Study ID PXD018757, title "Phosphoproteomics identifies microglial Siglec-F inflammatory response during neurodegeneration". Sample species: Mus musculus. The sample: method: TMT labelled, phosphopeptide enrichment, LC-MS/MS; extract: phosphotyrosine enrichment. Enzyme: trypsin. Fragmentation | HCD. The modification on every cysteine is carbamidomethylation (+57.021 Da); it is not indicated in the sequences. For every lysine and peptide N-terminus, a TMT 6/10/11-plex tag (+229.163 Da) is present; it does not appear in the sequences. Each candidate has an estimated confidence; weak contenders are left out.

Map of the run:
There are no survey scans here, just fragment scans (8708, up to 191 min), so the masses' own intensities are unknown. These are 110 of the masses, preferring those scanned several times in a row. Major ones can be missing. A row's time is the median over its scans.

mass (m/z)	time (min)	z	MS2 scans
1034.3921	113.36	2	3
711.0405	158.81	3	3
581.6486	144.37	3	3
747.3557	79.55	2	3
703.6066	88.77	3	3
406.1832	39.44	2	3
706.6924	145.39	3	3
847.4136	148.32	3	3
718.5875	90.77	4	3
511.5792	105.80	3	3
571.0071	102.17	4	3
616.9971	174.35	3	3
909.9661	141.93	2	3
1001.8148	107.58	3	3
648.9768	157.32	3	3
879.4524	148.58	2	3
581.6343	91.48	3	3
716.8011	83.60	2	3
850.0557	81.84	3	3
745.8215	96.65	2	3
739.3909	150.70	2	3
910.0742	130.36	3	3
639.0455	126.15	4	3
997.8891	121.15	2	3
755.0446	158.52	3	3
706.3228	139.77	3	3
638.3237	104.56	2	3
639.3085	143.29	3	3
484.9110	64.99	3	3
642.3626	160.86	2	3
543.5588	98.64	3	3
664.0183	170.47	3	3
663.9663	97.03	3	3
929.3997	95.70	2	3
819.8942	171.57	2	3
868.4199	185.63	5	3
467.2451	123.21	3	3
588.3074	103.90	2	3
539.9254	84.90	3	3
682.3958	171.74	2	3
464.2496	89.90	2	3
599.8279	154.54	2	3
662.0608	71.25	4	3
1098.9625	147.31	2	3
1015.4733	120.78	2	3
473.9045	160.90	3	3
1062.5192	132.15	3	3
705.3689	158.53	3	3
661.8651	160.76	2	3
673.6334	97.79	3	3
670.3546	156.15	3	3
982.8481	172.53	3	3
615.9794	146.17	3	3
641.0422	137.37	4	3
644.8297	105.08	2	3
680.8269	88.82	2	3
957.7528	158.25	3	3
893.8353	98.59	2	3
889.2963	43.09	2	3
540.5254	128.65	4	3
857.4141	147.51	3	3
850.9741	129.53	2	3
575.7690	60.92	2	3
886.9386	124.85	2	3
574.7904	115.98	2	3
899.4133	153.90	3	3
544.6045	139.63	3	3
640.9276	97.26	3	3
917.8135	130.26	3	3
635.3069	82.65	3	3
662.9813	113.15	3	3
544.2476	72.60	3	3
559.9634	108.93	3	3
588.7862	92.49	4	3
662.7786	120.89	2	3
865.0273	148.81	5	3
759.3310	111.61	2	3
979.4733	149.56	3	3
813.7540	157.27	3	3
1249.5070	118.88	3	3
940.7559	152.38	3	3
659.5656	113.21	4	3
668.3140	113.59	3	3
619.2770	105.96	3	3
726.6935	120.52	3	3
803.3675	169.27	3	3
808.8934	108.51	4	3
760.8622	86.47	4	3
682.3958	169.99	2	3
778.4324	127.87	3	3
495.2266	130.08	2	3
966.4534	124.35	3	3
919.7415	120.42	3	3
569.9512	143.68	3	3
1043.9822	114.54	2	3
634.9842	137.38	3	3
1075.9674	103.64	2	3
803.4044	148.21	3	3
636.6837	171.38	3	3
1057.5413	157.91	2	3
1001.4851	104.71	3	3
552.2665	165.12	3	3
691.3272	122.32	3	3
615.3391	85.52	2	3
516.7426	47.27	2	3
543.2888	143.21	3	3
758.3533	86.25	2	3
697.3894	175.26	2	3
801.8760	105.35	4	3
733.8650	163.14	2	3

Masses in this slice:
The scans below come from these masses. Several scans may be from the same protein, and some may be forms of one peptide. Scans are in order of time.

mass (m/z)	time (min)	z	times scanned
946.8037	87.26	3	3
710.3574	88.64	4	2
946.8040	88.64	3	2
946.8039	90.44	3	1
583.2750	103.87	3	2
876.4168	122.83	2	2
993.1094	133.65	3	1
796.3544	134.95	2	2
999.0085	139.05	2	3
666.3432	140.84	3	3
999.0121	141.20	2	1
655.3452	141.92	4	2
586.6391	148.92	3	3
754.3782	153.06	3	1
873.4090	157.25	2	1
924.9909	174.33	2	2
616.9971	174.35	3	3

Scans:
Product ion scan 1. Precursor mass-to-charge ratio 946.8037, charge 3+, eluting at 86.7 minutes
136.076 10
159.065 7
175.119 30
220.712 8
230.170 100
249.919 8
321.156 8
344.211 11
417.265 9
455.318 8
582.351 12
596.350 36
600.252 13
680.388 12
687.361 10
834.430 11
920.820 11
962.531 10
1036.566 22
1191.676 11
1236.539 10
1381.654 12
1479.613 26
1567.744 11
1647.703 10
Best hit: NTQNFKPAPATNTQNY[+79.9663]ATYR
Posterior probability: 0.60
Next best: NTQNFKPAPATNT[+79.9663]QNYATYR 0.10; NTQNFKPAPATNTQNYATY[+79.9663]R 0.10; NTQNFKPAPAT[+79.9663]NTQNYATYR 0.10
Source protein: Glutamate receptor 3 (Gria3, Q9Z2W9)
Interpreted peaks under the best match: tag ion 230.170, b(6)^2 596.350, y(1) 175.119, y(12) 1479.613, b(8)^2 680.388, b(1) 344.211, b(5) 834.430, b(6) 1191.676, y(14) 1647.703, immonium Y 136.076, b(4) 687.361, a(2) 417.265, y(2)-NH3 321.156, int. KP 455.318

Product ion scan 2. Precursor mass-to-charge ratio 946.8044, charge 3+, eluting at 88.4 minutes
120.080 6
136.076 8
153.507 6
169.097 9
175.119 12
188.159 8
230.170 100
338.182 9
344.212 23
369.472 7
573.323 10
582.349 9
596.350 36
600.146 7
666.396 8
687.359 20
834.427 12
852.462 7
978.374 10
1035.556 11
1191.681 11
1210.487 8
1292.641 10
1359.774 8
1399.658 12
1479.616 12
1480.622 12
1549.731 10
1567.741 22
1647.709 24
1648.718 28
Best hit: NTQNFKPAPATNTQNY[+79.9663]ATYR
Posterior probability: 0.75
Next best: NTQNFKPAPATNTQNYATY[+79.9663]R 0.10
Source protein: Glutamate receptor 3 (Gria3, Q9Z2W9)
Interpreted peaks under the best match: tag ion 230.170, b(6)^2 596.350, y(14) M+1 1648.718, y(14) 1647.709, b(1) 344.212, b(4) 687.359, y(12) M+1 1480.622, y(1) 175.119, b(5) 834.427, y(12) 1479.616, b(6) 1191.681, b(3) 573.323, y(7)-NH3 978.374, y(2) 338.182, int. PA 169.097, y(9) 1210.487, b(8) 1359.774, immonium Y 136.076, immonium F 120.080

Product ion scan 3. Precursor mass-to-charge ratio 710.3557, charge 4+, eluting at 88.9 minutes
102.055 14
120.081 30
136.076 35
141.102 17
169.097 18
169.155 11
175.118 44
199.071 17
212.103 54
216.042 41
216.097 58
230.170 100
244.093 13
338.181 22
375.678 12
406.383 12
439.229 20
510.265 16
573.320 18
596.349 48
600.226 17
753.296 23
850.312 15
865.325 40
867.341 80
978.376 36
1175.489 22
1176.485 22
Best hit: NTQNFKPAPATNTQNY[+79.9663]ATYR
Posterior probability: 0.90
Source protein: Glutamate receptor 3 (Gria3, Q9Z2W9)
Interpreted peaks: tag ion 230.170, y(6) 867.341, int. TN 216.097, b(6)^2 596.349, y(1) 175.118, immonium Y(ph) 216.042, y(7)-NH3 978.376, immonium Y 136.076, immonium F 120.081, y(5) 753.296, y(2) 338.181, y(3) 439.229, b(3) 573.320, int. PA 169.097, int. PA-CO 141.102, y(4) 510.265, y(6)-NH3 850.312

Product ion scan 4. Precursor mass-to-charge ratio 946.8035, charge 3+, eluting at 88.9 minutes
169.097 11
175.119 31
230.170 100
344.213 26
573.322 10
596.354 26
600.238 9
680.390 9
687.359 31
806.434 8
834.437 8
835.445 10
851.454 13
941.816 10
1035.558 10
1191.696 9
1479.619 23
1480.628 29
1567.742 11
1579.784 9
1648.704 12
Same neutral mass as scan 3, in a different charge state and at about the same time. Recurring here: scan 3's b(3), b(6)^2 and y(1).
Best hit: NTQNFKPAPATNTQNY[+79.9663]ATYR
Posterior probability: 0.60
Next best: NTQNFKPAPATNTQNYATY[+79.9663]R 0.25
Source protein: Glutamate receptor 3 (Gria3, Q9Z2W9), if the peptide is right
Interpreted peaks under the best match: tag ion 230.170, y(1) 175.119, b(4) 687.359, y(12) M+1 1480.628, b(6)^2 596.354, b(1) 344.213, y(12) 1479.619, int. PA 169.097, b(3) 573.322, b(6) 1191.696, b(8)^2 680.390, b(5) 834.437, b(11)-NH3^2 806.434

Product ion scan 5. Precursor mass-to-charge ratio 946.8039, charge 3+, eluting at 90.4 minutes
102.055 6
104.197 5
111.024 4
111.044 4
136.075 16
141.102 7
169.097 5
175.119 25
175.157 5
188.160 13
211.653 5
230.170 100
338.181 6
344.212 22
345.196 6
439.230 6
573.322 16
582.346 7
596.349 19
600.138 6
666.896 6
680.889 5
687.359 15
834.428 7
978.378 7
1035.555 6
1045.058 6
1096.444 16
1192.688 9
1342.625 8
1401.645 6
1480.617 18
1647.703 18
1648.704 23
The same neutral mass as scan 3, in a different charge state, but 2 min later. Recurring here: scan 3's b(3), b(6)^2, y(1), y(2) and y(3).
Best hit: NTQNFKPAPATNTQNY[+79.9663]ATYR
Posterior probability: 0.90
Source protein: Glutamate receptor 3 (Gria3, Q9Z2W9)
Interpreted peaks: tag ion 230.170, y(1) 175.119, y(14) M+1 1648.704, b(1) 344.212, b(6)^2 596.349, y(14) 1647.703, y(8) 1096.444, b(3) 573.322, immonium Y 136.075, b(4) 687.359, b(5) 834.428, y(7)-NH3 978.378, y(2) 338.181, y(3) 439.230

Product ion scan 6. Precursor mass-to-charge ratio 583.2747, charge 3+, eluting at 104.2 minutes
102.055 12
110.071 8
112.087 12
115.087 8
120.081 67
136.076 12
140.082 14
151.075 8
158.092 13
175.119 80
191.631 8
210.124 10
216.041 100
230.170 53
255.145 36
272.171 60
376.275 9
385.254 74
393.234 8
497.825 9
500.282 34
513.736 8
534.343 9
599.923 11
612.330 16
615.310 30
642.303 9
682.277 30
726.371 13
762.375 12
Best hit: RNENY[+79.9663]FDDIPR
Posterior probability: 0.99
Source protein: Ankyrin repeat and sterile alpha motif domain containing 1B (Anks1b, S4R2H2)
Interpreted peaks: immonium Y(ph) 216.041, y(1) 175.119, y(3) 385.254, immonium F 120.081, y(2) 272.171, tag ion 230.170, y(2)-NH3 255.145, y(4) 500.282, y(5) 615.310, b(8)^2 682.277, b(3)-NH3 612.330, b(4)-NH3 726.371, y(1)-NH3 158.092, y(6) 762.375, immonium E 102.055, immonium Y 136.076, immonium R-NH3 112.087

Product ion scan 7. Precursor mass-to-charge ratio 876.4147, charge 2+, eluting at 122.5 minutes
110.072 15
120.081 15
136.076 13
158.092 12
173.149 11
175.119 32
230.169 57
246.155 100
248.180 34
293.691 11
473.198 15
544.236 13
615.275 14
Best hit: Y[+79.9663]AAVTQFEATDAR
Posterior probability: 0.90
Source protein: Puromycin-sensitive aminopeptidase (Npepps, Q11011)
Interpreted peaks: y(2) 246.155, tag ion 230.169, y(1) 175.119, immonium F 120.081, b(1) 473.198, b(3) 615.275, b(2) 544.236, immonium Y 136.076, y(1)-NH3 158.092

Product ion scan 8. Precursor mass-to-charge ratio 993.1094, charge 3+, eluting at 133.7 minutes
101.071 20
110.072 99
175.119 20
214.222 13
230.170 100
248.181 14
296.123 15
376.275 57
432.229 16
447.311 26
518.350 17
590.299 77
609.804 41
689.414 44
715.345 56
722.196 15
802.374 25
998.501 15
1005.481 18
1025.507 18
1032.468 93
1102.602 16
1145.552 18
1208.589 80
Best hit: not identified

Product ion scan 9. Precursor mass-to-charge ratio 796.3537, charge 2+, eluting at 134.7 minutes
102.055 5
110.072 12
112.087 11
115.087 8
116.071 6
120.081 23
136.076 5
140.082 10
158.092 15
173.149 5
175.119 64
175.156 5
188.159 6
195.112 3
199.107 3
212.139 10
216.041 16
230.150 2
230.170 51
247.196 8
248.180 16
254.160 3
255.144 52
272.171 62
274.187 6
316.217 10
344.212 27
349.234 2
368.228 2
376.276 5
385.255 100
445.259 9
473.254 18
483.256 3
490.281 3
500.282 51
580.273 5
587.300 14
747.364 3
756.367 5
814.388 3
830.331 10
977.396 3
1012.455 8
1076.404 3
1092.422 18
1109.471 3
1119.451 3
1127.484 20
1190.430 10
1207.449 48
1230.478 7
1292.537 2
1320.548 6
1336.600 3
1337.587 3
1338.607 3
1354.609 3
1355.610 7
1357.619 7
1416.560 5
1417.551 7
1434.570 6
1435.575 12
Compared with scan 6, this peptide measures about 156.11 Da lighter. Recurring here: scan 6's y(1), y(2), y(3) and y(4).
Best hit: NENY[+79.9663]FDDIPR
Posterior probability: 0.99
Source protein: Ankyrin repeat and sterile alpha motif domain containing 1B (Anks1b, S4R2H2)
Interpreted peaks: y(3) 385.255, y(1) 175.119, y(2) 272.171, y(2)-NH3 255.144, y(4) 500.282, tag ion 230.170, b(7) 1207.449, b(1) 344.212, immonium F 120.081, b(6) 1092.422, b(2) 473.254, immonium Y(ph) 216.041, y(1)-NH3 158.092, b(3) 587.300, immonium R-NH3 112.087, b(7)-NH3 1190.430, a(1) 316.217, b(4) 830.331, a(2) 445.259, y(9)-H2O 1230.478, immonium Y 136.076, immonium E 102.055, y(2)-H2O 254.160, parent-H3PO4^2 747.364, y(8) 1119.451, y(4)-NH3 483.256, b(5) 977.396, y(3)-NH3 368.228

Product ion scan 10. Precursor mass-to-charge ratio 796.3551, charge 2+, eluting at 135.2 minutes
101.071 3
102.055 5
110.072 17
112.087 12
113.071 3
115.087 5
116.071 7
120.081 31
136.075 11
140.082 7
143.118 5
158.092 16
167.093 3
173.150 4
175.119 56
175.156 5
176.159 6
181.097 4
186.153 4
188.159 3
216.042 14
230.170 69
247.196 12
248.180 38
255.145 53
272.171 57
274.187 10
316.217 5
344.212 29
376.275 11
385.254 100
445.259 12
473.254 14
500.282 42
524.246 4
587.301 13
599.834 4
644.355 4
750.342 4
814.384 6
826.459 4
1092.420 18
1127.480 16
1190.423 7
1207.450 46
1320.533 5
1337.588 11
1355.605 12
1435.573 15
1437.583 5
Same precursor as scan 9. The peaks in common include that scan's b(2), b(3), b(6), b(7), y(1), y(2), y(3) and y(4).
Best hit: NENY[+79.9663]FDDIPR
Posterior probability: 0.99
Source protein: Ankyrin repeat and sterile alpha motif domain containing 1B (Anks1b, S4R2H2)
Interpreted peaks: y(3) 385.254, tag ion 230.170, y(2) 272.171, y(1) 175.119, y(2)-NH3 255.145, b(7) 1207.450, y(4) 500.282, immonium F 120.081, b(1) 344.212, b(6) 1092.420, y(1)-NH3 158.092, immonium Y(ph) 216.042, b(2) 473.254, b(3) 587.301, a(2) 445.259, immonium R-NH3 112.087, immonium Y 136.075, b(7)-NH3 1190.423, b(8) 1320.533, a(1) 316.217, immonium E 102.055

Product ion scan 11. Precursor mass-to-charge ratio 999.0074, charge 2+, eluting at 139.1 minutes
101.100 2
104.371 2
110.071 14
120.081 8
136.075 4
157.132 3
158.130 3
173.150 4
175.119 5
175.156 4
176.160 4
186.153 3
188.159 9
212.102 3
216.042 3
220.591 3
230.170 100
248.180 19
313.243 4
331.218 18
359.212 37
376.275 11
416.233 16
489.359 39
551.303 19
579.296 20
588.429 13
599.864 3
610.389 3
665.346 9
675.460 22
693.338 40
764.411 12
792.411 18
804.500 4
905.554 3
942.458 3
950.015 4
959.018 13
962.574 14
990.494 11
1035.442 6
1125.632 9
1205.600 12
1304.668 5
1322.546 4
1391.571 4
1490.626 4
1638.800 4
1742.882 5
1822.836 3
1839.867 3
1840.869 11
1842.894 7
Best hit: EGYNVY[+79.9663]GTESVKI
Posterior probability: 0.99
Source protein: Glutamate receptor 3 (Gria3, Q9Z2W9)
Interpreted peaks: tag ion 230.170, b(4) 693.338, y(2) 489.359, b(1) 359.212, y(4) 675.460, b(3) 579.296, a(3) 551.303, b(5) 792.411, a(1) 331.218, b(2) 416.233, y(7) 962.574, y(3) 588.429, a(5) 764.411, y(8) 1205.600, parent-NH3^2 990.494, a(4) 665.346, b(6) 1035.442, y(9) 1304.668, y(5) 804.500, y(12) 1638.800, b(10)-H2O 1391.571, b(9) 1322.546, immonium Y 136.075, parent-H3PO4^2 950.015, b(11)-H2O 1490.626, immonium Y(ph) 216.042, y(6) 905.554

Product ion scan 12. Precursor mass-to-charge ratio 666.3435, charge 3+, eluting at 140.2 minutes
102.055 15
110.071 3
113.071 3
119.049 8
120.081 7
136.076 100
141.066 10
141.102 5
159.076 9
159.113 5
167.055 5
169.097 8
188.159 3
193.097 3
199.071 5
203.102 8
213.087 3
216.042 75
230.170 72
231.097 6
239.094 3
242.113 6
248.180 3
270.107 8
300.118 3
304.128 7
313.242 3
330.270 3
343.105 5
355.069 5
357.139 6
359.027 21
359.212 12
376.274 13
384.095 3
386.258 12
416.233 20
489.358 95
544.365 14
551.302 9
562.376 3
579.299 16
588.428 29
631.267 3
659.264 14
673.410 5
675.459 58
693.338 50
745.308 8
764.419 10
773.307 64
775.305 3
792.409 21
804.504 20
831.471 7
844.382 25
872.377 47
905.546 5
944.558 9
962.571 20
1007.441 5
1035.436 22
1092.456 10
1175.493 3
The same neutral mass as scan 11, at another charge. A modification may sit on another residue here, which would move the fragments between the two sites. Shared peaks include scan 11's b(2), b(6), y(2), y(3), y(4), y(5), y(6) and y(7).
Best hit: EGY[+79.9663]NVYGTESVKI
Posterior probability: 0.75
Next best: EGYNVY[+79.9663]GTESVKI 0.25
Source protein: Glutamate receptor 3 (Gria3, Q9Z2W9)
Interpreted peaks under the best match: immonium Y 136.076, y(2) 489.358, immonium Y(ph) 216.042, tag ion 230.170, b(4) 773.307, y(4) 675.459, b(5) 872.377, y(3) 588.428, a(5) 844.382, b(6) 1035.436, b(2) 416.233, y(7) 962.571, y(5) 804.504, immonium E 102.055, int. SVK 544.365, b(3) 659.264, b(1) 359.212, int. GT-H2O 141.066, b(7) 1092.456, int. GT 159.076, y(7)-H2O 944.558, int. TE-CO 203.102, a(4) 745.308, int. TE 231.097, y(6) 905.546, a(6) 1007.441, int. ESVK 673.410, a(3) 631.267, b(8)-H2O 1175.493, int. TE-H2O 213.087

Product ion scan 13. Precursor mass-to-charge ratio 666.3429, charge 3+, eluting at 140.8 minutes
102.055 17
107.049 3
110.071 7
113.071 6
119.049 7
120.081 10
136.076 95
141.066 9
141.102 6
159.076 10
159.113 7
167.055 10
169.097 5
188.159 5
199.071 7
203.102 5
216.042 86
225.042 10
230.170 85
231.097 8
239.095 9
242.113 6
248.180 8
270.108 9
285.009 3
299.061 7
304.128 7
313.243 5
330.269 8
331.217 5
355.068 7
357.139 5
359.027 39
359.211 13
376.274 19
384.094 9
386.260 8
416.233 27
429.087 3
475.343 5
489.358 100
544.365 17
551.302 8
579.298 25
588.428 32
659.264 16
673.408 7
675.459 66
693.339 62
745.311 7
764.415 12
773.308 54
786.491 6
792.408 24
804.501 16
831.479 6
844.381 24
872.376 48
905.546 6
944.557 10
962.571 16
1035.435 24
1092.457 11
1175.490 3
The same neutral mass as scan 11, in a different charge state, but 2 min later. A modification may sit on another residue here, which would move the fragments between the two sites. Recurring here: that scan's b(2), b(6), y(2), y(3), y(4), y(5), y(6) and y(7).
Best hit: EGY[+79.9663]NVYGTESVKI
Posterior probability: 0.55
Next best: EGYNVY[+79.9663]GTESVKI 0.45
Source protein: Glutamate receptor 3 (Gria3, Q9Z2W9)
Interpreted peaks under the best match: y(2) 489.358, immonium Y 136.076, immonium Y(ph) 216.042, tag ion 230.170, y(4) 675.459, b(4) 773.308, b(5) 872.376, y(3) 588.428, b(2) 416.233, a(5) 844.381, b(6) 1035.435, int. SVK 544.365, immonium E 102.055, b(3) 659.264, y(5) 804.501, y(7) 962.571, b(1) 359.211, b(7) 1092.457, y(7)-H2O 944.557, int. GT 159.076, int. GT-H2O 141.066, int. TE 231.097, int. ESVK 673.408, a(4) 745.311, y(5)-H2O 786.491, y(6) 905.546, int. TE-CO 203.102, a(1) 331.217, b(8)-H2O 1175.490

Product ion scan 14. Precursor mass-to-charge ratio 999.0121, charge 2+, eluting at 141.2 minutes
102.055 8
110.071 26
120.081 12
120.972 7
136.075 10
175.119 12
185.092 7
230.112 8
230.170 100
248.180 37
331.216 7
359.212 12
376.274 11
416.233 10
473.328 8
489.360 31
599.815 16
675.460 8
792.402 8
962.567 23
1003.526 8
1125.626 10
Same precursor as scan 11, but 2 min later. A modification may sit on another residue here, which would move the fragments between the two sites. Recurring here: that scan's b(1), b(2), y(2), y(4) and y(7).
Best hit: EGY[+79.9663]NVYGTESVKI
Posterior probability: 0.55
Next best: EGYNVY[+79.9663]GTESVKI 0.45
Source protein: Glutamate receptor 3 (Gria3, Q9Z2W9)
Interpreted peaks under the best match: tag ion 230.170, y(2) 489.360, y(7) 962.567, b(1) 359.212, immonium Y 136.075, y(8) 1125.626, b(2) 416.233, y(4) 675.460, immonium E 102.055, a(1) 331.216

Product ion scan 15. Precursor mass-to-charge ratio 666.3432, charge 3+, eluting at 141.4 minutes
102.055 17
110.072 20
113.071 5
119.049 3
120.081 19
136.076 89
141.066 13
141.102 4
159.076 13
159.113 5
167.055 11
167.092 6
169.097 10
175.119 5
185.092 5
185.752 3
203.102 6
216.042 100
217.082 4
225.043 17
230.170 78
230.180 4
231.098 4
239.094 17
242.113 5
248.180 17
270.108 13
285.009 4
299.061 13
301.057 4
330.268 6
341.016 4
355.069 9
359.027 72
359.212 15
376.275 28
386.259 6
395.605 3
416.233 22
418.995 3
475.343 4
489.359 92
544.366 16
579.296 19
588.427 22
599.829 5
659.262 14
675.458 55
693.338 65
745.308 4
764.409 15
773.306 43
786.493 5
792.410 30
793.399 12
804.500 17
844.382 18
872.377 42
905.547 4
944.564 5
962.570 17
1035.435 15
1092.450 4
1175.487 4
The same neutral mass as scan 11, at another charge, but 2 min later. A modification may sit on another residue here, which would move the fragments between the two sites. Shared peaks include that scan's b(2), b(6), y(2), y(3), y(4), y(5), y(6) and y(7).
Best hit: EGY[+79.9663]NVYGTESVKI
Posterior probability: 0.75
Next best: EGYNVY[+79.9663]GTESVKI 0.25
Source protein: Glutamate receptor 3 (Gria3, Q9Z2W9)
Interpreted peaks under the best match: immonium Y(ph) 216.042, y(2) 489.359, immonium Y 136.076, tag ion 230.170, y(4) 675.458, b(4) 773.306, b(5) 872.377, y(3) 588.427, b(2) 416.233, a(5) 844.382, y(7) 962.570, immonium E 102.055, y(5) 804.500, int. SVK 544.366, b(1) 359.212, b(6) 1035.435, b(3) 659.262, y(5)-H2O 786.493, y(7)-H2O 944.564, b(8)-H2O 1175.487, b(7) 1092.450, y(6) 905.547, a(4) 745.308

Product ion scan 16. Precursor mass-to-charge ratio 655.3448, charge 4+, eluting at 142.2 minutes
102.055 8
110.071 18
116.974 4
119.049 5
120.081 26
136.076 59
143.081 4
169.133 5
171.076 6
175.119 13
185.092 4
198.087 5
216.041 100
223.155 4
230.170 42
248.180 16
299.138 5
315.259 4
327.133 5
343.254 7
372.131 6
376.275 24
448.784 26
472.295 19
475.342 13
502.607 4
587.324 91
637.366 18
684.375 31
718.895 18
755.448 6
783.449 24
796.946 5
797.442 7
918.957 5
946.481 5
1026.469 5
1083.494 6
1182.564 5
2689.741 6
Best hit: IEDPVY[+79.9663]GVYYVDHINRK
Posterior probability: 0.99
Source protein: Membrane-associated guanylate kinase, WW and PDZ domain-containing protein 1 (Magi1, Q6RHR9)
Interpreted peaks: immonium Y(ph) 216.041, b(3) 587.324, immonium Y 136.076, tag ion 230.170, b(4) 684.375, y(5)^2 448.784, y(1) 376.275, b(5) 783.449, b(2) 472.295, y(9)^2 718.895, immonium H 110.071, y(8)^2 637.366, immonium E 102.055, y(11)^2 M+1 797.442, b(1) 343.254, a(5) 755.448, b(7) 1083.494, b(8) 1182.564, int. YY-CO 299.138, int. YY 327.133, b(6) 1026.469, y(11)^2 796.946, a(1) 315.259

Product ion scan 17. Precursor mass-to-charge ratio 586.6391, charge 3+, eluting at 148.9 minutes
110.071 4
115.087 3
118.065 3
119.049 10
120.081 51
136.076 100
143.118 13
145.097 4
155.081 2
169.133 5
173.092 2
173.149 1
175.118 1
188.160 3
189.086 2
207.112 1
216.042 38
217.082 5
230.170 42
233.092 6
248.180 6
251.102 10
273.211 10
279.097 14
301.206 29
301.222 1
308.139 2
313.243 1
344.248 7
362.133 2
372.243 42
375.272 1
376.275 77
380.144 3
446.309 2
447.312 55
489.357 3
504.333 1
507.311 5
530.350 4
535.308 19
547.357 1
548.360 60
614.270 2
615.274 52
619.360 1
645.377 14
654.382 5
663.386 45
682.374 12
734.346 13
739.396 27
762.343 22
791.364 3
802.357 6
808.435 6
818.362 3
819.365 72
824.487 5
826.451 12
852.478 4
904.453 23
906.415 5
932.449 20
Best hit: AAY[+79.9663]FGIYDTAK
Posterior probability: 0.99
Source protein: ADP/ATP translocase 2 (Slc25a5, P51881)
Interpreted peaks: immonium Y 136.076, y(1) 376.275, b(5) 819.365, y(3) 548.360, y(2) 447.312, b(3) 615.274, immonium F 120.081, y(4) 663.386, b(2) 372.243, tag ion 230.170, immonium Y(ph) 216.042, b(1) 301.206, a(6) 904.453, b(4) 762.343, b(6) 932.449, y(4)-H2O 645.377, int. YD 279.097, a(4) 734.346, y(5) 826.451, a(1) 273.211, int. YD-CO 251.102, a(2) 344.248, y(5)-H2O 808.435, int. DT 217.082, int. TA-CO 145.097, y(3)-H2O 530.350, int. YDT 380.144, a(5) 791.364, int. TA-H2O 155.081, int. YDT-H2O 362.133, int. TA 173.092, int. DT-CO 189.086

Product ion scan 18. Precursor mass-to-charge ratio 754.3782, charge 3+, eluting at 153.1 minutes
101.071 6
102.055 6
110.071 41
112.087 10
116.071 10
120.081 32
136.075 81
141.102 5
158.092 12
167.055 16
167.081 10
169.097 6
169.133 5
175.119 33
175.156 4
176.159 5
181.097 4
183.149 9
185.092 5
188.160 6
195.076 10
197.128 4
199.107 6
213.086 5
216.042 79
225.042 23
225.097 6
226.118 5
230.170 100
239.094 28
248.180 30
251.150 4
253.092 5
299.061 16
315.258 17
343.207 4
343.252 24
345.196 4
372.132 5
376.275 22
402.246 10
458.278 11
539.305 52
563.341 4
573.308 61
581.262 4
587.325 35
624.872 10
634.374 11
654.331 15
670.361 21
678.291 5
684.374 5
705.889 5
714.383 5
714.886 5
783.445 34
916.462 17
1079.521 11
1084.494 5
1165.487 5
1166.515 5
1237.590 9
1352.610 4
Relative to scan 16, the neutral mass is about 357.24 Da lighter. Recurring here: scan 16's b(1), b(3), b(4) and b(5).
Best hit: IEDPVY[+79.9663]GVYYVDHINR
Posterior probability: 0.85
Source protein: Membrane-associated guanylate kinase, WW and PDZ domain-containing protein 1 (Magi1, Q6RHR9)
Interpreted peaks: tag ion 230.170, immonium Y 136.075, immonium Y(ph) 216.042, y(4) 539.305, immonium H 110.071, b(3) 587.325, b(5) 783.445, y(1) 175.119, b(1) 343.252, a(1) 315.258, y(7) 916.462, y(5) 654.331, y(1)-NH3 158.092, y(8) 1079.521, y(3) 402.246, immonium R-NH3 112.087, immonium E 102.055, b(4) 684.374

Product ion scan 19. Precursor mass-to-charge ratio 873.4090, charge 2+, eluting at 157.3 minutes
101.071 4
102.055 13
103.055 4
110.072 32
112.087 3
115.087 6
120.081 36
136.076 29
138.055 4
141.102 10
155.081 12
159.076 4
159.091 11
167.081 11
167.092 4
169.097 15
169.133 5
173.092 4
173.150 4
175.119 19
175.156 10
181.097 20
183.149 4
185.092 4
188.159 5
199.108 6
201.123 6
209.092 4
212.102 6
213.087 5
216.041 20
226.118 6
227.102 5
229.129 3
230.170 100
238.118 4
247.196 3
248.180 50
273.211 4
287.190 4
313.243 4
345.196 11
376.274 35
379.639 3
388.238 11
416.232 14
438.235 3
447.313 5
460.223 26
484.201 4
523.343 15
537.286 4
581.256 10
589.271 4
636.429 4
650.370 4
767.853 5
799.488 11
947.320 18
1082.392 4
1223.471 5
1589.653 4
Best hit: DDEY[+79.9663]DYLFK
Posterior probability: 0.99
Source protein: Ras-related protein Rab-11B (Rab11b, P46638) (or a close relative)
Interpreted peaks: tag ion 230.170, immonium F 120.081, y(1) 376.274, immonium Y 136.076, b(2) 460.223, immonium Y(ph) 216.041, b(5) 947.320, y(2) 523.343, immonium E 102.055, b(1) 345.196, y(4) 799.488, b(7) 1223.471, y(3) 636.429, b(3) 589.271

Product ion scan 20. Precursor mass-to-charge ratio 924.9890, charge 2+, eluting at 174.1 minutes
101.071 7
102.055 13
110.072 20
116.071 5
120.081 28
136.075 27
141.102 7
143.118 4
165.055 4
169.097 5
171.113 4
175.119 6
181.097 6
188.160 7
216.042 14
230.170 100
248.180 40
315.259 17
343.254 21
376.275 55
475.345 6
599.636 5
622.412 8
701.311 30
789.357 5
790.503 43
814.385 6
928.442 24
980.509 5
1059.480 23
Best hit: LY[+79.9663]DLNMPAFVK
Posterior probability: 0.99
Source protein: SH2/SH3 adapter protein Nck1 (Nck1, Q99M51)
Interpreted peaks: tag ion 230.170, y(1) 376.275, y(5) 790.503, b(3) 701.311, immonium F 120.081, immonium Y 136.075, b(5) 928.442, b(6) 1059.480, b(1) 343.254, a(1) 315.259, immonium Y(ph) 216.042, y(3) 622.412, int. PA-CO 141.102, b(4) 814.385, y(2) 475.345, int. PA 169.097

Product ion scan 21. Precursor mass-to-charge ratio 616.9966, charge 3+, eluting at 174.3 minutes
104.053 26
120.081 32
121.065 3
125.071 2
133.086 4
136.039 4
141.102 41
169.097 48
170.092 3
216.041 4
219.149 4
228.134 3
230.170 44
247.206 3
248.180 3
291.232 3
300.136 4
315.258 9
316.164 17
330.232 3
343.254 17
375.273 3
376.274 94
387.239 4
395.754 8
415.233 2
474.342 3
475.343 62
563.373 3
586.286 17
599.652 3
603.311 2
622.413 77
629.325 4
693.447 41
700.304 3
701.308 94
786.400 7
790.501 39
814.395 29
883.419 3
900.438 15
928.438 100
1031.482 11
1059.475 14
The same neutral mass as scan 20, in a different charge state and at about the same time. Shared peaks include scan 20's b(3), b(4), b(5), b(6), y(1), y(2), y(3) and y(5).
Best hit: LY[+79.9663]DLNMPAFVK
Posterior probability: 0.99
Source protein: SH2/SH3 adapter protein Nck1 (Nck1, Q99M51)
Interpreted peaks: b(5) 928.438, y(1) 376.274, b(3) 701.308, y(3) 622.413, y(2) 475.343, int. PA 169.097, tag ion 230.170, y(4) 693.447, int. PA-CO 141.102, y(5) 790.501, immonium F 120.081, b(4) 814.395, immonium M 104.053, int. PAF 316.164, b(1) 343.254, b(2) 586.286, a(5) 900.438, b(6) 1059.475, a(6) 1031.482, a(1) 315.258, y(5)^2 395.754, a(4) 786.400, int. MPA 300.136, y(5)-NH3^2 387.239, immonium Y(ph) 216.041, int. LN 228.134, int. PAFV 415.233

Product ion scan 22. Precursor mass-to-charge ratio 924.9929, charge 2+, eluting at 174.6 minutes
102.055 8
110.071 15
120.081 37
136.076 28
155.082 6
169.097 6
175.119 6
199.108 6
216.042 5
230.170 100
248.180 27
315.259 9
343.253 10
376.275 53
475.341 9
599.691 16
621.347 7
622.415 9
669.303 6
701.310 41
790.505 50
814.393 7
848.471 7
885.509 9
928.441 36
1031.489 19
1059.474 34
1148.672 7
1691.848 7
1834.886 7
The same neutral mass as scan 21, at another charge and at about the same time. Shared peaks include scan 21's b(3), b(4), b(5), b(6), y(1), y(2), y(3) and y(5).
Best hit: LY[+79.9663]DLNMPAFVK
Posterior probability: 0.99
Source protein: SH2/SH3 adapter protein Nck1 (Nck1, Q99M51)
Interpreted peaks: tag ion 230.170, y(1) 376.275, y(5) 790.505, b(3) 701.310, immonium F 120.081, b(5) 928.441, b(6) 1059.474, immonium Y 136.076, b(1) 343.253, y(2) 475.341, a(1) 315.259, y(3) 622.415, y(8) 1148.672, b(4) 814.393, int. PA 169.097, immonium Y(ph) 216.042

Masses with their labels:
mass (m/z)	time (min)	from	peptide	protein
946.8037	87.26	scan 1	NTQNFKPAPATNTQNY[+79.9663]ATYR (site uncertain)	Gria3
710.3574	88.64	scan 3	NTQNFKPAPATNTQNY[+79.9663]ATYR	Gria3
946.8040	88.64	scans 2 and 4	NTQNFKPAPATNTQNY[+79.9663]ATYR (site uncertain)	Gria3
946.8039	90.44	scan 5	NTQNFKPAPATNTQNY[+79.9663]ATYR	Gria3
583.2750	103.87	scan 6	RNENY[+79.9663]FDDIPR	Anks1b
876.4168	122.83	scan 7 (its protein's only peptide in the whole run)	Y[+79.9663]AAVTQFEATDAR	Npepps (rests on one peptide)
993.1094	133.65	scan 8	unknown	-
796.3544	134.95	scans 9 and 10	NENY[+79.9663]FDDIPR	Anks1b
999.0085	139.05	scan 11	EGYNVY[+79.9663]GTESVKI	Gria3
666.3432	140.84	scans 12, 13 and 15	EGY[+79.9663]NVYGTESVKI (site uncertain)	Gria3
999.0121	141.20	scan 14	EGY[+79.9663]NVYGTESVKI (site uncertain)	Gria3
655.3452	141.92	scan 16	IEDPVY[+79.9663]GVYYVDHINRK	Magi1
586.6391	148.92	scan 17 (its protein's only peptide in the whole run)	AAY[+79.9663]FGIYDTAK	Slc25a5 (rests on one peptide)
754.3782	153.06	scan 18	IEDPVY[+79.9663]GVYYVDHINR	Magi1
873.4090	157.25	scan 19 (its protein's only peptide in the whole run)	DDEY[+79.9663]DYLFK	Rab11b (or a close relative) (rests on one peptide)
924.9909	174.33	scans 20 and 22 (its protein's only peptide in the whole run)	LY[+79.9663]DLNMPAFVK	Nck1 (rests on one peptide)
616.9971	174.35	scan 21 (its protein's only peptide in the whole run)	LY[+79.9663]DLNMPAFVK	Nck1 (rests on one peptide)

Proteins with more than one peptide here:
- Scans 1, 2, 3, 5, 11, 12, 13, 14 and 15: 2 peptides of Glutamate receptor 3 (Gria3, Q9Z2W9). These scans cover residues 856-888 of its 888 residues. Scan 4 may belong here too.
- Scans 6, 9 and 10: 2 peptides of Ankyrin repeat and sterile alpha motif domain containing 1B (Anks1b, S4R2H2). These scans cover residues 229-239 of its 511 residues.
- Scans 16 and 18: 2 peptides of Membrane-associated guanylate kinase, WW and PDZ domain-containing protein 1 (Magi1, Q6RHR9). These scans cover residues 368-384 of its 1471 residues.